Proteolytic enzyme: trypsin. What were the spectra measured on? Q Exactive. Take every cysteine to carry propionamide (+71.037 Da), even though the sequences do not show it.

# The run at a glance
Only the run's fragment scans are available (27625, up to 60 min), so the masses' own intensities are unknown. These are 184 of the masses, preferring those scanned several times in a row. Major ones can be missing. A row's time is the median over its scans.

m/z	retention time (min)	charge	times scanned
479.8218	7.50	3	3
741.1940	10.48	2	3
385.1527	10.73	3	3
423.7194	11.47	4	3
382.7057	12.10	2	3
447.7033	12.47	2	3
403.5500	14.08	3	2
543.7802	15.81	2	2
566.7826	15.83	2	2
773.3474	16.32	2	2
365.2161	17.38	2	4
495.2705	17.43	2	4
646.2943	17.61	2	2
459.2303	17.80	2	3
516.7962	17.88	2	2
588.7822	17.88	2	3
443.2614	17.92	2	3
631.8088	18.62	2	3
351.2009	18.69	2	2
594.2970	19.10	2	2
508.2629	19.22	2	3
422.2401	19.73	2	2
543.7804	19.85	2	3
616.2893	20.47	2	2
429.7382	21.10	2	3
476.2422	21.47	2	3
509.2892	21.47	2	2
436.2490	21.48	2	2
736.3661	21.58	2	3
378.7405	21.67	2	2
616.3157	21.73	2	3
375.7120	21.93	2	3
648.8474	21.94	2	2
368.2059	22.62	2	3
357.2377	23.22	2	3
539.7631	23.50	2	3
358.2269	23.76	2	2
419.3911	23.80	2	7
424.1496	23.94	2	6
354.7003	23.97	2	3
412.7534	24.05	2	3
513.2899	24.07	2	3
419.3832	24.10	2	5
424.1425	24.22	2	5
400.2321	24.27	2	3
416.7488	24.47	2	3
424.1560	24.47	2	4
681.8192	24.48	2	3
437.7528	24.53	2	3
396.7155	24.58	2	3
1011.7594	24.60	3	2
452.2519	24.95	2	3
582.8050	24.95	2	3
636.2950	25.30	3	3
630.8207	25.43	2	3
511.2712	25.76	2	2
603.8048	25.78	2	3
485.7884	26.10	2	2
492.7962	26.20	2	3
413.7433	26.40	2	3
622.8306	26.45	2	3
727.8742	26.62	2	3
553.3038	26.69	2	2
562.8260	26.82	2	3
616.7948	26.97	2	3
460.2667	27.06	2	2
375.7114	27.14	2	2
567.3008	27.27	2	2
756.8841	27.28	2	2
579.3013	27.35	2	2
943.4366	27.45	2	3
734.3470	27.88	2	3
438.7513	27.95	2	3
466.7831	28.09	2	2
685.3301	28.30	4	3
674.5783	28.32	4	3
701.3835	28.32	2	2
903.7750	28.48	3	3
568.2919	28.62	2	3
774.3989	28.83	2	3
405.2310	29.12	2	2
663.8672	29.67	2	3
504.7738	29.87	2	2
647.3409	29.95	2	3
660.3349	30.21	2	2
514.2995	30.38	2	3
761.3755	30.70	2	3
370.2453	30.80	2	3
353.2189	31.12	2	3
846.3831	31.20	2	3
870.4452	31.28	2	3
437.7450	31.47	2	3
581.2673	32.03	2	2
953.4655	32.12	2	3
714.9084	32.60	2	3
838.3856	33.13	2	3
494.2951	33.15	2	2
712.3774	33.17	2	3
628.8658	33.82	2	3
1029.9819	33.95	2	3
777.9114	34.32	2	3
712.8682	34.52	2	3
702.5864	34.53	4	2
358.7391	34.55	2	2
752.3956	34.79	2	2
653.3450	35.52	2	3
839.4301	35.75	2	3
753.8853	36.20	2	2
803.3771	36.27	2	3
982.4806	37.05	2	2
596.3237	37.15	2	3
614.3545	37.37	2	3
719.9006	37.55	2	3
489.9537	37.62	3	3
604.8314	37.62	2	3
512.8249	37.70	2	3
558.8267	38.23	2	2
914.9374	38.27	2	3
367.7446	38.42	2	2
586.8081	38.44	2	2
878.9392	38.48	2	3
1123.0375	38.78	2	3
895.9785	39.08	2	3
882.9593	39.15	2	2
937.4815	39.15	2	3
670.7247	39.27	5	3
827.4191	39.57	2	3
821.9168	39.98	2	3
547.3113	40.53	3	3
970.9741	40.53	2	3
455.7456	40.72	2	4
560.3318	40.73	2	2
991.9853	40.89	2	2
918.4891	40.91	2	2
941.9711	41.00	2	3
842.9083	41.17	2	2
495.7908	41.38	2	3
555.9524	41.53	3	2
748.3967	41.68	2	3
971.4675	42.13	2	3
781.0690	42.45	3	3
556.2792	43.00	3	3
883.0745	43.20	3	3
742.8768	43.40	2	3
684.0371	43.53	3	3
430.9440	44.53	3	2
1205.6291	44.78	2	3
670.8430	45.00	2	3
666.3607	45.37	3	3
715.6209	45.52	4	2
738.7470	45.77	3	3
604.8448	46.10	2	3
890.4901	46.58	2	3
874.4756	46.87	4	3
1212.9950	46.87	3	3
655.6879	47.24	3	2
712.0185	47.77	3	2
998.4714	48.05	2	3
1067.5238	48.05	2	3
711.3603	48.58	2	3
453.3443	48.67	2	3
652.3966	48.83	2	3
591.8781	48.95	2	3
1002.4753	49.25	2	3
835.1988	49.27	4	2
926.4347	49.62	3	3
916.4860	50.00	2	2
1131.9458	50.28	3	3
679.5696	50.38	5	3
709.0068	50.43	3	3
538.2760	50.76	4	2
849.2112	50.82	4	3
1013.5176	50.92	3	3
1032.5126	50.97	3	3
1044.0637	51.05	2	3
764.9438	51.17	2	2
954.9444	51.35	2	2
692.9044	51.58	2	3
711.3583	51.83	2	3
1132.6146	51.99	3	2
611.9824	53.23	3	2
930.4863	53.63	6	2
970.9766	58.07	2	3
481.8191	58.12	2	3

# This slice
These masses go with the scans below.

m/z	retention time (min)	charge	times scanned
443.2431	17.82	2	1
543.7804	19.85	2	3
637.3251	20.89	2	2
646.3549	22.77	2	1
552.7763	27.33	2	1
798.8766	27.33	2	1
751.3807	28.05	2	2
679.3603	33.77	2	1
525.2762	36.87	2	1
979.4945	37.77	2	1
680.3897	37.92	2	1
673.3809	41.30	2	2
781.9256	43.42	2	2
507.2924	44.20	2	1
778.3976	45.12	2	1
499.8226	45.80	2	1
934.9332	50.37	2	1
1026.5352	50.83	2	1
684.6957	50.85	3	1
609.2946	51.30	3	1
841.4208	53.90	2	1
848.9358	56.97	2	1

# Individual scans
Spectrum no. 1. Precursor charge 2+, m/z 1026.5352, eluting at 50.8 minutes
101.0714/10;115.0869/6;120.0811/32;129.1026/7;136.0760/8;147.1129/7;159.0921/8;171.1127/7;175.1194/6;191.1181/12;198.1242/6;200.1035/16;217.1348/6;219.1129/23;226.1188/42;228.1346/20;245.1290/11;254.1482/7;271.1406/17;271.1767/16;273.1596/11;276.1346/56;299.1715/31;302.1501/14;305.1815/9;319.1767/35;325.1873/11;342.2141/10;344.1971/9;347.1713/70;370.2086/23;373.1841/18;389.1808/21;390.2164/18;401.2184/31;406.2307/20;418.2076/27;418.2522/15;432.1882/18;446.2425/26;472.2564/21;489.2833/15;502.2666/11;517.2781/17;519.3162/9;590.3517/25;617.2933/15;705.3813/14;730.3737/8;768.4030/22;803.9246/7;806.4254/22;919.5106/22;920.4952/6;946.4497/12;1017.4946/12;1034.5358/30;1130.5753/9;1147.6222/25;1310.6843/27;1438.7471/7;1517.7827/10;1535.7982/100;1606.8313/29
Assignment: FAGAVAPQYLDLTDALTGTK 99%
Annotation:
mz,ion
101.0714,immonium Q
120.0811,immonium F
129.1026,y1-H2O
136.0760,immonium Y
147.1129,y1
171.1127,int. AV
191.1181,a2
198.1242,int. PQ-CO
200.1035,int. AGA
219.1129,b2
226.1188,int. PQ
228.1346,int. GAV
276.1346,b3
299.1715,int. AGAV
305.1815,y3
319.1767,a4
347.1713,b4
389.1808,int. PQY
406.2307,y4
446.2425,b5
489.2833,a6
502.2666,int. PQYL
517.2781,b6
519.3162,y5
590.3517,y6
617.2933,int. PQYLD
705.3813,y7
730.3737,int. PQYLDL
768.4030,y14²⁺
803.9246,y15²⁺
806.4254,y8
919.5106,y9
1034.5358,y10
1147.6222,y11
1310.6843,y12
1438.7471,y13
1517.7827,y14-H2O
1535.7982,y14
1606.8313,y15

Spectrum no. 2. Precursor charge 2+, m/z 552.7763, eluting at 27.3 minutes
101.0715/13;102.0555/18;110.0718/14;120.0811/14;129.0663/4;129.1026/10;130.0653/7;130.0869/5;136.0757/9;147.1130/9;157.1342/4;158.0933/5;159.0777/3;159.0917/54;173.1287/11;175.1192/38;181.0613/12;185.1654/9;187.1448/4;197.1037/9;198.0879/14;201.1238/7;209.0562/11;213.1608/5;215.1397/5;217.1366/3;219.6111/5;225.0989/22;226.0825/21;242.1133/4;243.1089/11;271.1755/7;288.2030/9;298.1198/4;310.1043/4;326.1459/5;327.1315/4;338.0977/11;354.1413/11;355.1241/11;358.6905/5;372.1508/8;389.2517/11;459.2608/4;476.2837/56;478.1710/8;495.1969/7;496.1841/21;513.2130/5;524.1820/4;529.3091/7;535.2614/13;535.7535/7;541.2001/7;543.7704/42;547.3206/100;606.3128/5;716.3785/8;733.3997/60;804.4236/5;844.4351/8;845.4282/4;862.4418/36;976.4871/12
Assignment: QNEWASTLR 99%
Annotation:
mz,ion
101.0715,a1
102.0555,immonium E
158.0933,y1-NH3
159.0777,int. AS
159.0917,immonium W
175.1192,y1
187.1448,int. TL-CO
215.1397,int. TL
225.0989,b2-H2O
226.0825,b2-NH3
243.1089,b2
271.1755,y2-NH3
288.2030,y2
354.1413,b3-H2O
355.1241,b3-NH3
358.6905,y6-NH3²⁺
372.1508,b3
389.2517,y3
459.2608,y4-NH3
476.2837,y4
529.3091,y5-H2O
541.2001,b4-NH3
543.7704,p-H2O²⁺
547.3206,y5
716.3785,y6-NH3
733.3997,y6
844.4351,y7-H2O
862.4418,y7
976.4871,y8

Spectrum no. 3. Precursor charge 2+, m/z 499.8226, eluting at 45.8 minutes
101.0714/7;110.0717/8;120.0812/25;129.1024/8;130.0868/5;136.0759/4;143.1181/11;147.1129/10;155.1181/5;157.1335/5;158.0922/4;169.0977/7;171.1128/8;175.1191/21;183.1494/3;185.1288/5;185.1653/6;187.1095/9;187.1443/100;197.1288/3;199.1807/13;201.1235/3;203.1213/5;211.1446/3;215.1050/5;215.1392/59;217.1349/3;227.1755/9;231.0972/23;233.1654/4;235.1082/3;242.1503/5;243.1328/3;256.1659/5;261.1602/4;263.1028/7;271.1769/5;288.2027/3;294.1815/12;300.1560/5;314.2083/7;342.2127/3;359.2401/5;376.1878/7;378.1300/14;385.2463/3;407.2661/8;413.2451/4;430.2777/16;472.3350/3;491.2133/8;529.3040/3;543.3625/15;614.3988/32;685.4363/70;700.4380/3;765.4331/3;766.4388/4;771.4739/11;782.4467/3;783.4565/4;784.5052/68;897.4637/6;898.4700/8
Assignment: TLVAALAALR 99%
Annotation:
mz,ion
143.1181,int. VA-CO
157.1335,int. AL-CO
158.0922,y1-NH3
171.1128,int. VA
175.1191,y1
185.1288,int. AL
187.1443,a2
197.1288,b2-H2O
215.1392,b2
242.1503,int. VAA
256.1659,int. AAL
271.1769,y2-NH3
288.2027,y2
314.2083,b3
342.2127,y3-NH3
359.2401,y3
385.2463,b4
430.2777,y4
543.3625,y5
614.3988,y6
685.4363,y7
784.5052,y8

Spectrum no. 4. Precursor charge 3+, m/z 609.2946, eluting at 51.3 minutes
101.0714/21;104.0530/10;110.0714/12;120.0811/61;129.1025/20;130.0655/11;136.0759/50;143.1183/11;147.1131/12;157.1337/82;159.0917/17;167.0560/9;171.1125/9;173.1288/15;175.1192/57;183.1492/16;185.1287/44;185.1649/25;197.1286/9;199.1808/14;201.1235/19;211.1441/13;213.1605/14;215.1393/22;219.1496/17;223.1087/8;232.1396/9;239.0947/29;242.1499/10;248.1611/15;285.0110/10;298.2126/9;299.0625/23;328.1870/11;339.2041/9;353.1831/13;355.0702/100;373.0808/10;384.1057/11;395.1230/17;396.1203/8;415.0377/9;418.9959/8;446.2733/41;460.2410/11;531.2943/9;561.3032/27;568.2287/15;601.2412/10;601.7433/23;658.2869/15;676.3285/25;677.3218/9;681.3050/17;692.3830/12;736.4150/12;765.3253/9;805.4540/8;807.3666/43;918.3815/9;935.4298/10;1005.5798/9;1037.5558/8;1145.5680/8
Assignment: none found

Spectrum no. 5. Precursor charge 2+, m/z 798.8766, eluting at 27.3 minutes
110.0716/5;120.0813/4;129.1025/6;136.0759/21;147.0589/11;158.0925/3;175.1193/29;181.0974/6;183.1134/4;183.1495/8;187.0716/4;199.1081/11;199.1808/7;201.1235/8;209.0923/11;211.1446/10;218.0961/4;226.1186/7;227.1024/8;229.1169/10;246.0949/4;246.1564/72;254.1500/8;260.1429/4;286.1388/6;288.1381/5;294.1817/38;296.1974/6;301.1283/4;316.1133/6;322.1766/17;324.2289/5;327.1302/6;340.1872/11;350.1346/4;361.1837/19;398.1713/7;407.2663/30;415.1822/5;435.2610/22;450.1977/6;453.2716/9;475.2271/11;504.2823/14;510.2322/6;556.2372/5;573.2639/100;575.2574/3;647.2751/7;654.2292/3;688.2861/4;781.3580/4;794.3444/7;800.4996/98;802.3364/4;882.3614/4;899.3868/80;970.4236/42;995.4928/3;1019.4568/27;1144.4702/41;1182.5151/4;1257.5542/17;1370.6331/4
Assignment: EPILCAPNDPDDAR 90%
Annotation:
mz,ion
158.0925,y1-NH3
175.1193,y1
183.1495,int. PI-CO
187.0716,int. DA
199.1081,a2
209.0923,b2-H2O
211.1446,int. PI
227.1024,b2
246.1564,y2
260.1429,int. LC-CO
288.1381,int. LC
322.1766,b3-H2O
324.2289,int. PIL
327.1302,int. PND
340.1872,b3
361.1837,y3
435.2610,b4-H2O
450.1977,y8²⁺
453.2716,b4
556.2372,y5-NH3
573.2639,y5
688.2861,y6
802.3364,y7
882.3614,y8-NH3
899.3868,y8
970.4236,y9
1144.4702,y10
1257.5542,y11
1370.6331,y12

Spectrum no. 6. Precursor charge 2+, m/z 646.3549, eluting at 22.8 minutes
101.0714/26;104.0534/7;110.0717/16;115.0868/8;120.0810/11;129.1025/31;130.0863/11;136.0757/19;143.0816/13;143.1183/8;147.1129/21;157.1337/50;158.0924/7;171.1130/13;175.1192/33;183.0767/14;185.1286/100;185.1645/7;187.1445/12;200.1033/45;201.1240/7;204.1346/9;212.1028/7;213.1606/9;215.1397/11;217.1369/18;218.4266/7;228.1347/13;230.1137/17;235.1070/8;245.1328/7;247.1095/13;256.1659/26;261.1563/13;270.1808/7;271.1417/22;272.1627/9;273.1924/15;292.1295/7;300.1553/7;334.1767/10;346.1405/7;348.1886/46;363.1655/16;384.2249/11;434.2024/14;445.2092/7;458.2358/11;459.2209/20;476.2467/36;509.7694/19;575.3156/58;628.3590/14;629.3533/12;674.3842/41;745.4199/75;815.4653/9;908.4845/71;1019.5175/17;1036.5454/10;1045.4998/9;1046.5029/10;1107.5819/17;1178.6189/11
Assignment: IAAQYAVVQSGGK 99%
Annotation:
mz,ion
101.0714,immonium Q
115.0868,int. AA-CO
129.1025,y1-H2O
130.0863,y1-NH3
136.0757,immonium Y
143.0816,int. AA
143.1183,int. AV-CO
147.1129,y1
157.1337,a2
171.1130,int. AV
185.1286,b2
200.1033,int. AQ
204.1346,y2
228.1347,int. VQ
235.1070,int. YA
256.1659,b3
261.1563,y3
270.1808,int. AVV
271.1417,int. AAQ
292.1295,int. QY
334.1767,int. YAV
348.1886,y4
363.1655,int. AQY
384.2249,b4
434.2024,int. AAQY
458.2358,y5-H2O
459.2209,y5-NH3
476.2467,y5
509.7694,y10-H2O²⁺
575.3156,y6
674.3842,y7
745.4199,y8
908.4845,y9
1019.5175,y10-NH3
1036.5454,y10
1107.5819,y11
1178.6189,y12

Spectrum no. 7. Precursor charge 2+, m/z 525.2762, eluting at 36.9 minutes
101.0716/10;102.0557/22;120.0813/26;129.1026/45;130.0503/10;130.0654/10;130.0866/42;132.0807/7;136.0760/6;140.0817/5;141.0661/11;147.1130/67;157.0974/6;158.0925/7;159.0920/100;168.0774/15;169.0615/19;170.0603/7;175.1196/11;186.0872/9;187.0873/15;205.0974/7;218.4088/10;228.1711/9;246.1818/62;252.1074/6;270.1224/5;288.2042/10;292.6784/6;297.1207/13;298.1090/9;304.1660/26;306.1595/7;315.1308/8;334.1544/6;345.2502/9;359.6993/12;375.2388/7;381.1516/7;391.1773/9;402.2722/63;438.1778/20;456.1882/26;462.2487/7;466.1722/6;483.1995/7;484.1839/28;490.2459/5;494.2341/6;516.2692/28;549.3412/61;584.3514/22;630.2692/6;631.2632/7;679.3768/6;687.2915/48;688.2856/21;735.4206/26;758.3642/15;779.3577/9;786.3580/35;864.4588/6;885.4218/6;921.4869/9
Assignment: QGEWFGVVK 99%
Annotation:
mz,ion
101.0716,a1
102.0557,immonium E
120.0813,immonium F
129.1026,y1-H2O
130.0866,y1-NH3
147.1130,y1
157.0974,int. GV
158.0925,a2
159.0920,immonium W
168.0774,b2-H2O
169.0615,b2-NH3
186.0872,b2
205.0974,int. FG
228.1711,y2-H2O
246.1818,y2
297.1207,b3-H2O
304.1660,int. FGV
306.1595,int. WF-CO
315.1308,b3
334.1544,int. WF
345.2502,y3
359.6993,y6-NH3²⁺
391.1773,int. WFG
402.2722,y4
483.1995,b4-H2O
484.1839,b4-NH3
490.2459,int. WFGV
516.2692,p-H2O²⁺
549.3412,y5
630.2692,b5-H2O
687.2915,b6-H2O
735.4206,y6
786.3580,b7-H2O
864.4588,y7
885.4218,b8-H2O
921.4869,y8

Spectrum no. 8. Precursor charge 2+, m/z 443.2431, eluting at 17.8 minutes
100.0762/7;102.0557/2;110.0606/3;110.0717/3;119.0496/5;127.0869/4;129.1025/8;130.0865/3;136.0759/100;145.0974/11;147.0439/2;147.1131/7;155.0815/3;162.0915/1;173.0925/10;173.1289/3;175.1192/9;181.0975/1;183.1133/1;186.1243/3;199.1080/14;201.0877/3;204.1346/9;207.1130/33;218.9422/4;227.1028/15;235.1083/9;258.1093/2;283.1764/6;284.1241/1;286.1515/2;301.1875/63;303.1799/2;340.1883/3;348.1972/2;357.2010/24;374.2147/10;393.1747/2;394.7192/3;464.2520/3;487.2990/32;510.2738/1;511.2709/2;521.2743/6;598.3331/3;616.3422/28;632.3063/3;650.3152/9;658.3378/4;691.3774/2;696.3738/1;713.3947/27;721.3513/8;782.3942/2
Assignment: ATPELAQR 99%
Annotation:
mz,ion
102.0557,immonium E
145.0974,a2
155.0815,b2-H2O
173.0925,b2
175.1192,y1
286.1515,y2-NH3
303.1799,y2
340.1883,int. PEL
348.1972,y6-H2O²⁺
357.2010,y6²⁺
374.2147,y3
487.2990,y4
598.3331,y5-H2O
616.3422,y5
696.3738,y6-NH3
713.3947,y6

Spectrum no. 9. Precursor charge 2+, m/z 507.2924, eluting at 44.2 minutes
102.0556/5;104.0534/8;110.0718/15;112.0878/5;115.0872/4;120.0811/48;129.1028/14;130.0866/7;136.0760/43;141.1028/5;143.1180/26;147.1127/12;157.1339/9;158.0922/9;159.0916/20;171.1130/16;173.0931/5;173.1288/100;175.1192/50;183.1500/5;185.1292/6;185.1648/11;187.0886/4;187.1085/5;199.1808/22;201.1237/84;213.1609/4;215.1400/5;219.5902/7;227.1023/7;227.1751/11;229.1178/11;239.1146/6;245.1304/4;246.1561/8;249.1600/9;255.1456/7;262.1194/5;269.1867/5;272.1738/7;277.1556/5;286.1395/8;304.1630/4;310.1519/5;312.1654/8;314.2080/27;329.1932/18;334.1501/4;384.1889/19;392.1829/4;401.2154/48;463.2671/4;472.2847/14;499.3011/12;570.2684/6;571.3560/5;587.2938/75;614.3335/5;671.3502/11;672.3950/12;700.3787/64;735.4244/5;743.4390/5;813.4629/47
Assignment: SLLLWPER 99%
Annotation:
mz,ion
102.0556,immonium E
112.0878,immonium R-NH3
158.0922,y1-NH3
159.0916,immonium W
173.1288,a2
175.1192,y1
199.1808,int. LL-CO
201.1237,b2
227.1023,int. PE
227.1751,int. LL
304.1630,y2
314.2080,b3
384.1889,y3-NH3
401.2154,y3
570.2684,y4-NH3
587.2938,y4
700.3787,y5
813.4629,y6

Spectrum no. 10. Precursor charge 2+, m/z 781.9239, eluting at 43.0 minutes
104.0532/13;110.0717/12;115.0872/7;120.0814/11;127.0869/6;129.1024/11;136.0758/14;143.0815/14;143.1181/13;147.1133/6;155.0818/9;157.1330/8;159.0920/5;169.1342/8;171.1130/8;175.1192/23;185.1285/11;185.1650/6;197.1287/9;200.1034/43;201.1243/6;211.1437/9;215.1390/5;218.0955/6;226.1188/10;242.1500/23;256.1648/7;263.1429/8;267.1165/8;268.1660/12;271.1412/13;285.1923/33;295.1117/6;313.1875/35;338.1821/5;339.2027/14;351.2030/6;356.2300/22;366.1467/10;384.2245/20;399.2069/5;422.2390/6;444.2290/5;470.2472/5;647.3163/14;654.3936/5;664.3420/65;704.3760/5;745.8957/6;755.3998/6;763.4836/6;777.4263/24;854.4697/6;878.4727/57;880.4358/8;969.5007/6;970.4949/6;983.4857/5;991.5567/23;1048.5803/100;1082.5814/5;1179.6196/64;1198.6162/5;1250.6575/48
Assignment: AAGLAMGLTLPQTYR 99%
Annotation:
mz,ion
104.0532,immonium M
115.0872,a2
136.0758,immonium Y
143.0815,b2
143.1181,int. GL-CO
157.1330,int. LA-CO
171.1130,int. GL
175.1192,y1
185.1285,int. LA
197.1287,int. LT-H2O
200.1034,b3
211.1437,int. LP
215.1390,int. LT
226.1188,int. PQ
242.1500,int. AGL
285.1923,a4
313.1875,b4
338.1821,y2
339.2027,int. LPQ
356.2300,a5
384.2245,b5
647.3163,y5-NH3
664.3420,y5
777.4263,y6
878.4727,y7
991.5567,y8
1048.5803,y9
1179.6196,y10
1250.6575,y11

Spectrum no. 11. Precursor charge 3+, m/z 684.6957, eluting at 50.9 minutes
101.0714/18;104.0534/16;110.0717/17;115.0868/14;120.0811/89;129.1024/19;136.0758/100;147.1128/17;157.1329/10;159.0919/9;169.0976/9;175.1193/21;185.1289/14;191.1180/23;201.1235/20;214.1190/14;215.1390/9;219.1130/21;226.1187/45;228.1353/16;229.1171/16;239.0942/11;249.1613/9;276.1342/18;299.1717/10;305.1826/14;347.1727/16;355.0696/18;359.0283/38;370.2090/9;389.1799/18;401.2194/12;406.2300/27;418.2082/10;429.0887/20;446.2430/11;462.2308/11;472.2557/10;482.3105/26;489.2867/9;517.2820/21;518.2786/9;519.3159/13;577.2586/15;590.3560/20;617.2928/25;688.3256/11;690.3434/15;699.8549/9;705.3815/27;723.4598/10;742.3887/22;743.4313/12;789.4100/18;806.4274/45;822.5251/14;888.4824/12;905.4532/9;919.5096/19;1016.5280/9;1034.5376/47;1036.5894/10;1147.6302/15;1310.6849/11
Same neutral mass as scan 1, at another charge and at about the same time. Recurring here: that scan's y5, y6, y7, y8, y9, y10, y11 and y12.
Assignment: FAGAVAPQYLDLTDALTGTK 99%
Annotation:
mz,ion
101.0714,immonium Q
120.0811,immonium F
129.1024,y1-H2O
136.0758,immonium Y
147.1128,y1
157.1329,int. AL-CO
169.0976,int. AP
185.1289,int. AL
191.1180,a2
201.1235,int. LD-CO
215.1390,int. LT
219.1130,b2
226.1187,int. PQ
228.1353,int. GAV
229.1171,int. LD
276.1342,b3
299.1717,int. AGAV
305.1826,y3
347.1727,b4
389.1799,int. PQY
406.2300,y4
446.2430,b5
489.2867,a6
517.2820,b6
519.3159,y5
590.3560,y6
617.2928,int. PQYLD
705.3815,y7
742.3887,b8
789.4100,y8-NH3
806.4274,y8
905.4532,b9
919.5096,y9
1016.5280,y10-H2O
1034.5376,y10
1147.6302,y11
1310.6849,y12

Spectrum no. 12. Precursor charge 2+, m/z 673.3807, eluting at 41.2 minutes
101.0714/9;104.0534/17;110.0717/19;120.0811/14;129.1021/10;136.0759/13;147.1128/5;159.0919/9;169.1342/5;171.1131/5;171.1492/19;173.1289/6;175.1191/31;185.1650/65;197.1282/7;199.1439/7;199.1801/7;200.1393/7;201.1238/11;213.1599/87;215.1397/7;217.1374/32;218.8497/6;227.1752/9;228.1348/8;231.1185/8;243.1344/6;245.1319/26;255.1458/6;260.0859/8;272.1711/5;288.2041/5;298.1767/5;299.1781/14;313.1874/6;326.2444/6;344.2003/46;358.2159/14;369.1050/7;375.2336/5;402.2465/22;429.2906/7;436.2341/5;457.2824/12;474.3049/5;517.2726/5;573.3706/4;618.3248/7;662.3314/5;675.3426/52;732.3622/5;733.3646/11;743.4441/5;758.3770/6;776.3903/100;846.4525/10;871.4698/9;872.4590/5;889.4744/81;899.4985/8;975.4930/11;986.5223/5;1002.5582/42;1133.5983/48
Assignment: LVMLLTGTDNIR 99%
Annotation:
mz,ion
104.0534,immonium M
175.1191,y1
185.1650,a2
197.1282,int. LT-H2O
199.1801,int. LL-CO
200.1393,int. NI-CO
213.1599,b2
215.1397,int. LT
217.1374,int. ML-CO
227.1752,int. LL
228.1348,int. NI
231.1185,int. VM
245.1319,int. ML
288.2041,y2
344.2003,b3
358.2159,int. MLL
402.2465,y3
429.2906,a4
436.2341,y8-H2O²⁺
457.2824,b4
517.2726,y4
618.3248,y5
675.3426,y6
758.3770,y7-H2O
776.3903,y7
871.4698,y8-H2O
889.4744,y8
1002.5582,y9
1133.5983,y10

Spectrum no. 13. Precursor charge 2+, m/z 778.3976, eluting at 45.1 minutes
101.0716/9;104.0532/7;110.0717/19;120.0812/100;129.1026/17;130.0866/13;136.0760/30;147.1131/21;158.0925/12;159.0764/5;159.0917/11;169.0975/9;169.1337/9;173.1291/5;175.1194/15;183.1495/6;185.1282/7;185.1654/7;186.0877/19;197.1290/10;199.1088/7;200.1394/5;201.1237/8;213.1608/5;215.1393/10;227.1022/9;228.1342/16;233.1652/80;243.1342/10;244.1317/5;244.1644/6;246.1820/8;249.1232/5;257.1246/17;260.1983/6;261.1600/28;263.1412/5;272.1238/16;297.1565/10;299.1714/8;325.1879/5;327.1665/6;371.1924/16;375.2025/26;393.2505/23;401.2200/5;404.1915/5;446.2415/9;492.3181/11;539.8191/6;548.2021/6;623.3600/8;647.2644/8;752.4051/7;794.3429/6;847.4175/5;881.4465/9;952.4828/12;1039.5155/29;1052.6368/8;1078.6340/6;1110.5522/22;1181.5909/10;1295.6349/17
Assignment: FINAASAEEMVFVK 99%
Annotation:
mz,ion
104.0532,immonium M
120.0812,immonium F
129.1026,y1-H2O
130.0866,y1-NH3
147.1131,y1
158.0925,int. NA-CO
159.0764,int. AS
186.0877,int. NA
200.1394,int. IN-CO
228.1342,int. IN
233.1652,a2
246.1820,y2
257.1246,int. NAA
261.1600,b2
299.1714,int. INA
375.2025,b3
393.2505,y3
446.2415,b4
492.3181,y4
623.3600,y5
752.4051,y6
881.4465,y7
952.4828,y8
1039.5155,y9
1110.5522,y10
1181.5909,y11
1295.6349,y12

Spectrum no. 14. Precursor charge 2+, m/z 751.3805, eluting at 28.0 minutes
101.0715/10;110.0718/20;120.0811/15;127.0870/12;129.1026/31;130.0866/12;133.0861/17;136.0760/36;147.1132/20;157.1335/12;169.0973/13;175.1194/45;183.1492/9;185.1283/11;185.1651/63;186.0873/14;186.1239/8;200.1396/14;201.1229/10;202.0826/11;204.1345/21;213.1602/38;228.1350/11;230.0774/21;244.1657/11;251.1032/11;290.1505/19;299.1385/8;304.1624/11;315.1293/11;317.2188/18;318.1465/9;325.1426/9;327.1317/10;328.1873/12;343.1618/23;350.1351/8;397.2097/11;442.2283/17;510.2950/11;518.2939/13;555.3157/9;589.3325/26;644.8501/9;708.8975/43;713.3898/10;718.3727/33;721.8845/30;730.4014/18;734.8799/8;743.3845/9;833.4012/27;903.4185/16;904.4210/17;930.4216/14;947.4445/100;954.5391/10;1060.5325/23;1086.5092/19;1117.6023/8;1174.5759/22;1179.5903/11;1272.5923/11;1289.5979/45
Assignment: VLDNINDEATIER 99%
Annotation:
mz,ion
175.1194,y1
185.1651,a2
200.1396,int. NI-CO
202.0826,int. DN-CO
213.1602,b2
228.1350,int. NI
230.0774,int. DN
304.1624,y2
328.1873,b3
343.1618,int. LDN
442.2283,b4
518.2939,y4
555.3157,b5
589.3325,y5
718.3727,y6
833.4012,y7
930.4216,y8-NH3
947.4445,y8
1060.5325,y9
1174.5759,y10
1289.5979,y11

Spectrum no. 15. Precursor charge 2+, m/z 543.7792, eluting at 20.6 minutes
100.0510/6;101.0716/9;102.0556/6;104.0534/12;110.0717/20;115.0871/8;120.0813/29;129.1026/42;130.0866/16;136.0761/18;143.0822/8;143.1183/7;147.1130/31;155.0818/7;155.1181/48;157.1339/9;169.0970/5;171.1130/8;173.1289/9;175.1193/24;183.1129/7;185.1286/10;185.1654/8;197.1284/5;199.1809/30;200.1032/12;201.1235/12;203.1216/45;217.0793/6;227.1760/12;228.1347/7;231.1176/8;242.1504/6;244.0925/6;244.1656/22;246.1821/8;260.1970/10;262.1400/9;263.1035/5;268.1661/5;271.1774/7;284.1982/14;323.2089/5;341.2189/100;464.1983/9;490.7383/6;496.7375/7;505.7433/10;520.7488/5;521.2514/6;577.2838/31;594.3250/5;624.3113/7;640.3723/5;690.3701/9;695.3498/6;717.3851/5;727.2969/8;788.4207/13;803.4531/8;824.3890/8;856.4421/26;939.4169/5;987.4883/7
Assignment: VMSEEGLPPK 99%
Annotation:
mz,ion
102.0556,immonium E
104.0534,immonium M
129.1026,y1-H2O
130.0866,y1-NH3
147.1130,y1
203.1216,a2
231.1176,b2
244.1656,y2
268.1661,int. GLP
323.2089,y3-H2O
341.2189,y3
640.3723,y6
856.4421,y8
987.4883,y9

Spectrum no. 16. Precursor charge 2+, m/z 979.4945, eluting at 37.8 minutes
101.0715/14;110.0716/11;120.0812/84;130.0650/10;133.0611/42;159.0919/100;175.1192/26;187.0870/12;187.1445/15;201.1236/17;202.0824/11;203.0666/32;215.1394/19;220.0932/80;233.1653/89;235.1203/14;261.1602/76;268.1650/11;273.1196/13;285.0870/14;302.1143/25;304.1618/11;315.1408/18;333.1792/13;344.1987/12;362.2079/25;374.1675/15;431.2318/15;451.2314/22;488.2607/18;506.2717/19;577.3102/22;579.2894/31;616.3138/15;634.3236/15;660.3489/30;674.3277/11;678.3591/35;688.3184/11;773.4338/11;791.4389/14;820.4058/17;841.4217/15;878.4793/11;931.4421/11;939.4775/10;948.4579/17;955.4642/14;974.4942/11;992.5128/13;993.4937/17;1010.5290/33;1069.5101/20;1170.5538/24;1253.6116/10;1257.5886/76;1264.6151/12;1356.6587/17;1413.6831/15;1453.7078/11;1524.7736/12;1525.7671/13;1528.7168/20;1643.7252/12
Assignment: FLTSGQWQPHATVATLSN 99%
Annotation:
mz,ion
101.0715,immonium Q
110.0716,immonium H
120.0812,immonium F
133.0611,y1
159.0919,immonium W
187.1445,int. LT-CO
201.1236,int. TV
202.0824,y2-H2O
203.0666,y2-NH3
215.1394,int. LT
220.0932,y2
233.1653,a2
235.1203,int. PH
261.1602,b2
273.1196,int. SGQ
333.1792,y3
344.1987,b3-H2O
362.2079,b3
374.1675,int. TSGQ
431.2318,b4-H2O
506.2717,int. PHATV
577.3102,int. PHATVA
616.3138,b6-H2O
634.3236,b6
820.4058,b7
931.4421,b8-NH3
948.4579,b8
992.5128,y10-H2O
993.4937,y10-NH3
1010.5290,y10
1253.6116,b11
1524.7736,b14
1525.7671,b14 iso1

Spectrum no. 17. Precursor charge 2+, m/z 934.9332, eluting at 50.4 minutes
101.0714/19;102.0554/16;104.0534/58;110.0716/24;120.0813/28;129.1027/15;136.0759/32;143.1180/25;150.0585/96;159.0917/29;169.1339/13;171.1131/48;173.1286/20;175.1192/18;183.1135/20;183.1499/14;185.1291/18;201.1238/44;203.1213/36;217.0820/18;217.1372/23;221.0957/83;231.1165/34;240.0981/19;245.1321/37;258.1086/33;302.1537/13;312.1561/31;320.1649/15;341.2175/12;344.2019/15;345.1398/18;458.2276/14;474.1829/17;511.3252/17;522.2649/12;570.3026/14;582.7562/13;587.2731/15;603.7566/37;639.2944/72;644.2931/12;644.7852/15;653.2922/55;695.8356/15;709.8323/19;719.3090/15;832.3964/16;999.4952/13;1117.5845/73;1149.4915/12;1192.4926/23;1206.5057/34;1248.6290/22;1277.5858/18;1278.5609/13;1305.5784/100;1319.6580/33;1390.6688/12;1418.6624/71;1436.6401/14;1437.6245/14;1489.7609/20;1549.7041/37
Assignment: ISEQEYFDHGVLMVAM 99%
Annotation:
mz,ion
101.0714,immonium Q
102.0554,immonium E
104.0534,immonium M
110.0716,immonium H
120.0813,immonium F
136.0759,immonium Y
143.1180,int. VA-CO
150.0585,y1
171.1131,int. VA
173.1286,a2
183.1135,b2-H2O
201.1238,b2
203.1213,int. MV-CO
217.0820,int. SE
217.1372,int. LM-CO
221.0957,y2
231.1165,int. MV
240.0981,int. EQ-H2O
245.1321,int. LM
258.1086,int. EQ
302.1537,y3-H2O
312.1561,b3-H2O
320.1649,y3
344.2019,int. VLM
345.1398,int. SEQ
458.2276,b4
474.1829,int. SEQE
587.2731,b5
603.7566,b10²⁺
644.2931,b11-H2O²⁺
644.7852,b11-NH3²⁺
653.2922,b11²⁺
709.8323,b12²⁺
1149.4915,b9
1206.5057,b10
1277.5858,a11
1305.5784,b11
1390.6688,a12
1418.6624,b12
1549.7041,b13

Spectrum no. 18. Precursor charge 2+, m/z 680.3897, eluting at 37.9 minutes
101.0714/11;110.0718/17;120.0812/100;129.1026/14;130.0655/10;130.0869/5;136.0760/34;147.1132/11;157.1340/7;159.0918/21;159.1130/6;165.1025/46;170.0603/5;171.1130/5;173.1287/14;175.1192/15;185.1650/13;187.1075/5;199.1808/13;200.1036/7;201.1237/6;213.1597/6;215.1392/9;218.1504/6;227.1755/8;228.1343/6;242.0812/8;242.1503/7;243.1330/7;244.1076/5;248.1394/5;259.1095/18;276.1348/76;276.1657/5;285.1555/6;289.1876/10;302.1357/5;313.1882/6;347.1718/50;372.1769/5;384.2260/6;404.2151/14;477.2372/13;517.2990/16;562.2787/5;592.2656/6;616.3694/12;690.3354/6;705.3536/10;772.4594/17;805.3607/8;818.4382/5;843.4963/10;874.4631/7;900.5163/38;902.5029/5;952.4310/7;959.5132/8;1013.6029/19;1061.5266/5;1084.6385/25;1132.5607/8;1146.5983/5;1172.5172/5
Assignment: FQALGAGVVIDAAK 99%
Annotation:
mz,ion
101.0714,immonium Q
120.0812,immonium F
129.1026,y1-H2O
130.0869,y1-NH3
147.1132,y1
171.1130,int. LG
185.1650,int. VI-CO
200.1036,int. QA
201.1237,y2-NH3
213.1597,int. VI
218.1504,y2
228.1343,int. AGV
242.1503,int. ALG
248.1394,a2
259.1095,b2-NH3
276.1348,b2
285.1555,int. GAGV
289.1876,y3
313.1882,int. QAL
347.1718,b3
404.2151,y4
517.2990,y5
616.3694,y6
772.4594,y8
843.4963,y9
900.5163,y10
1013.6029,y11
1084.6385,y12
Another precursor seems to contribute: LLADQLLDGSASR [z=2] - y1 175.1192, b2 227.1755, y6 592.2656, y7 705.3536, y8 818.4382, y10 1061.5266, y11 1132.5607

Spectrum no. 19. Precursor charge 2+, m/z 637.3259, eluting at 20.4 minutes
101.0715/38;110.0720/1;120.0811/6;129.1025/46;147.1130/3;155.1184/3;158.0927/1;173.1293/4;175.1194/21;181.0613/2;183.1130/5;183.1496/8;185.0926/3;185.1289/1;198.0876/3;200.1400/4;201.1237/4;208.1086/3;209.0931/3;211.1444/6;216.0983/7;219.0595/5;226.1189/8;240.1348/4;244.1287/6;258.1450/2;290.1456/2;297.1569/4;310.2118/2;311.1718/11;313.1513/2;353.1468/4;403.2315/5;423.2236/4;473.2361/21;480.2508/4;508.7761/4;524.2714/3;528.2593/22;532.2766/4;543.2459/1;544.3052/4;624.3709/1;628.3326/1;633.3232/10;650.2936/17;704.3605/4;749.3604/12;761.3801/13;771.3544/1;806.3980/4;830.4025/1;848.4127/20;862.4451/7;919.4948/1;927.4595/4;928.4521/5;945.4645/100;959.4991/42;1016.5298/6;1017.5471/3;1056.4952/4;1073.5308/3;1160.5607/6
Assignment: ISQPSGATEIDR 99%
Annotation:
mz,ion
101.0715,immonium Q
158.0927,y1-NH3
173.1293,a2
175.1194,y1
183.1130,b2-H2O
185.0926,int. PS
198.0876,int. SQ-H2O
201.1237,b2
216.0983,int. SQ
226.1189,int. QP
290.1456,y2
311.1718,b3-H2O
313.1513,int. SQP
403.2315,y3
473.2361,y9²⁺
528.2593,y10-H2O²⁺
532.2766,y4
543.2459,int. PSGATE
633.3232,y5
704.3605,y6
761.3801,y7
830.4025,y8-H2O
848.4127,y8
927.4595,y9-H2O
945.4645,y9
1056.4952,y10-NH3
1073.5308,y10
1160.5607,y11

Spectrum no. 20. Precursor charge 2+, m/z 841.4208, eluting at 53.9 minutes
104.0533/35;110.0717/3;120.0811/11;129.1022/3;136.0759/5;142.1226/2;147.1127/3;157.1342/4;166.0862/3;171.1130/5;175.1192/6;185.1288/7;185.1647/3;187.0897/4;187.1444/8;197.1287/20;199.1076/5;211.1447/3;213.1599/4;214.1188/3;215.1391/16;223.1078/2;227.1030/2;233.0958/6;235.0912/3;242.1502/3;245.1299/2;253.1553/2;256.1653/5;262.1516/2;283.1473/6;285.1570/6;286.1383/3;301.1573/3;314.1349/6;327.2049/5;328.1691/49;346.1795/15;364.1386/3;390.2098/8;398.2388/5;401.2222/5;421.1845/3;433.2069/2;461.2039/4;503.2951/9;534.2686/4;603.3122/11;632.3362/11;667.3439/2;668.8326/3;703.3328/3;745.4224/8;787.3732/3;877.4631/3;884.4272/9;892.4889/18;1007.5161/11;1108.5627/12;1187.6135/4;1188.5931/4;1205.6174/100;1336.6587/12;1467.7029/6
Assignment: LTMMPTDFLELGASR 99%
Annotation:
mz,ion
104.0533,immonium M
120.0811,immonium F
171.1130,int. LG
175.1192,y1
187.1444,a2
197.1287,b2-H2O
199.1076,int. PT
215.1391,b2
233.0958,int. TM
242.1502,int. LGA
262.1516,y2
314.1349,int. PTD
328.1691,b3-H2O
346.1795,b3
364.1386,int. TMM
390.2098,y4
461.2039,int. PTDF
503.2951,y5
603.3122,y11²⁺
632.3362,y6
668.8326,y12²⁺
703.3328,int. PTDFLE
745.4224,y7
892.4889,y8
1007.5161,y9
1108.5627,y10
1187.6135,y11-H2O
1188.5931,y11-NH3
1205.6174,y11
1336.6587,y12
1467.7029,y13

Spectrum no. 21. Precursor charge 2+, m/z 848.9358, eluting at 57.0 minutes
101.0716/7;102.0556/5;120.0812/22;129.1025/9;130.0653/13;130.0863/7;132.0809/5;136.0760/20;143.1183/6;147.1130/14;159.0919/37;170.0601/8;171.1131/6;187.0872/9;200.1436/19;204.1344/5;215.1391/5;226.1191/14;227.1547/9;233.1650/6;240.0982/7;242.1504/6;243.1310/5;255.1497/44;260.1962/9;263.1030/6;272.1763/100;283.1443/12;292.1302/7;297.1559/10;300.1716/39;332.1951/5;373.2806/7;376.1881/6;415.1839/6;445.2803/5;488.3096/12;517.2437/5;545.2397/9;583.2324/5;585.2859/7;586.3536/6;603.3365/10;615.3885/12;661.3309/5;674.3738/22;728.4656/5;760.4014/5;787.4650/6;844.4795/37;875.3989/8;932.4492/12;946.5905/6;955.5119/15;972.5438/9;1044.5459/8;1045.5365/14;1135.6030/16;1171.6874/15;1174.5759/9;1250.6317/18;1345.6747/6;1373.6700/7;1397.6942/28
Assignment: WLFDYQGIADDLLK 99%
Annotation:
mz,ion
101.0716,immonium Q
120.0812,immonium F
129.1025,y1-H2O
130.0863,y1-NH3
136.0760,immonium Y
143.1183,int. GI-CO
147.1130,y1
159.0919,immonium W
171.1131,int. GI
242.1504,int. GIA
260.1962,y2
263.1030,int. FD
272.1763,a2
292.1302,int. YQ
300.1716,b2
373.2806,y3
376.1881,int. LFD
415.1839,int. IADD
488.3096,y4
603.3365,y5
674.3738,y6
787.4650,y7
844.4795,y8
955.5119,y9-NH3
972.5438,y9
1135.6030,y10
1250.6317,y11
1397.6942,y12
Another precursor seems to contribute: FREDIVDGLEQAPQAFIGLLQGK [z=3] - y2 204.1344, y3 332.1951, y4 445.2803, y6 615.3885, b5 661.3309, y7 728.4656, b6 760.4014, b8 932.4492, b9 1045.5365, y11 1171.6874, b10 1174.5759, b12 1373.6700

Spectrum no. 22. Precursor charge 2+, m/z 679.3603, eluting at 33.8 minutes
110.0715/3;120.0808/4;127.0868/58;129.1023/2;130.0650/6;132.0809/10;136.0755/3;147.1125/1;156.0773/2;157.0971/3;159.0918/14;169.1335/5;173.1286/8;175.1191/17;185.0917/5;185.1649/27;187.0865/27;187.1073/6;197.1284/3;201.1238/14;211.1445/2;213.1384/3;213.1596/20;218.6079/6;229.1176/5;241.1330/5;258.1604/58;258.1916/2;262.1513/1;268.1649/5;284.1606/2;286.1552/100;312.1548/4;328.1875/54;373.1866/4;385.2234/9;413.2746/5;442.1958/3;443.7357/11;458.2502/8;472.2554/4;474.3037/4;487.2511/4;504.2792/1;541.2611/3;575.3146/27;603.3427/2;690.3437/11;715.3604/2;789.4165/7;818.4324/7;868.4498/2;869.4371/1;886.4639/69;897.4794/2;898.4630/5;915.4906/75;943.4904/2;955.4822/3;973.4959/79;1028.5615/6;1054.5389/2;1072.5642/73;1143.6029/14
Assignment: VWVSPVDATVER 99%
Annotation:
mz,ion
157.0971,int. SP-CO
159.0918,immonium W
169.1335,int. PV-CO
173.1286,int. TV-CO
175.1191,y1
185.0917,int. SP
187.1073,int. VS
197.1284,int. PV
201.1238,int. TV
229.1176,int. VE
258.1604,a2
284.1606,int. VSP
286.1552,b2
312.1548,int. PVD
373.1866,int. WVS
385.2234,b3
443.7357,y8²⁺
472.2554,b4
487.2511,y9²⁺
504.2792,y4
575.3146,y5
690.3437,y6
789.4165,y7
868.4498,y8-H2O
869.4371,y8-NH3
886.4639,y8
955.4822,b9
973.4959,y9
1072.5642,y10

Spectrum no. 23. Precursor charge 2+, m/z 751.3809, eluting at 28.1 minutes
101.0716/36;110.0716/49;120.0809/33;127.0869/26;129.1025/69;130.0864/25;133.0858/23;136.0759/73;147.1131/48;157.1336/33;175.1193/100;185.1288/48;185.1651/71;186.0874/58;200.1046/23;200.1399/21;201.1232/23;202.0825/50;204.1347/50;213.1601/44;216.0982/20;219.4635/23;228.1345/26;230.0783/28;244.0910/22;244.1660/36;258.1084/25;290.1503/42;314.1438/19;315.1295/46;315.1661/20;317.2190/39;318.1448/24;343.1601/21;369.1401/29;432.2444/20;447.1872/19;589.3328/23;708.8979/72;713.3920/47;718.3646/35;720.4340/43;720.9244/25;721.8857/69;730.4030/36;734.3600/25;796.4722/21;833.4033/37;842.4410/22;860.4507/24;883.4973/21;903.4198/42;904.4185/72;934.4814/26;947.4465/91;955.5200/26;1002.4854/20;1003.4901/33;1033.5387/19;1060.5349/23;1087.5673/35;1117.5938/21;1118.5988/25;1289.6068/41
Same precursor as scan 14 and at about the same time. Recurring here: scan 14's b2, y1, y5, y7, y8, y9 and y11.
Assignment: VLDNINDEATIER 99%
Annotation:
mz,ion
175.1193,y1
185.1651,a2
213.1601,b2
589.3328,y5
833.4033,y7
947.4465,y8
1060.5349,y9
1289.6068,y11

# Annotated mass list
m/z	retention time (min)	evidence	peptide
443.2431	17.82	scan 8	ATPELAQR
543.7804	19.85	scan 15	VMSEEGLPPK
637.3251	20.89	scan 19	ISQPSGATEIDR
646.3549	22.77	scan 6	IAAQYAVVQSGGK
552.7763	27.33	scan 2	QNEWASTLR
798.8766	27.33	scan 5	EPILCAPNDPDDAR
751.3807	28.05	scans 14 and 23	VLDNINDEATIER
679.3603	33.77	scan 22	VWVSPVDATVER
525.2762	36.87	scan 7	QGEWFGVVK
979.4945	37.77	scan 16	FLTSGQWQPHATVATLSN
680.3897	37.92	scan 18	FQALGAGVVIDAAK
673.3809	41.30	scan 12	LVMLLTGTDNIR
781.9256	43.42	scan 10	AAGLAMGLTLPQTYR
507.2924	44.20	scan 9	SLLLWPER
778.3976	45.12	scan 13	FINAASAEEMVFVK
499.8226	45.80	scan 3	TLVAALAALR
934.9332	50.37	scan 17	ISEQEYFDHGVLMVAM
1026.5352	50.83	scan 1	FAGAVAPQYLDLTDALTGTK
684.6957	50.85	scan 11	FAGAVAPQYLDLTDALTGTK
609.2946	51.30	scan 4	unknown
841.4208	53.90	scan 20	LTMMPTDFLELGASR
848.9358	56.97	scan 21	WLFDYQGIADDLLK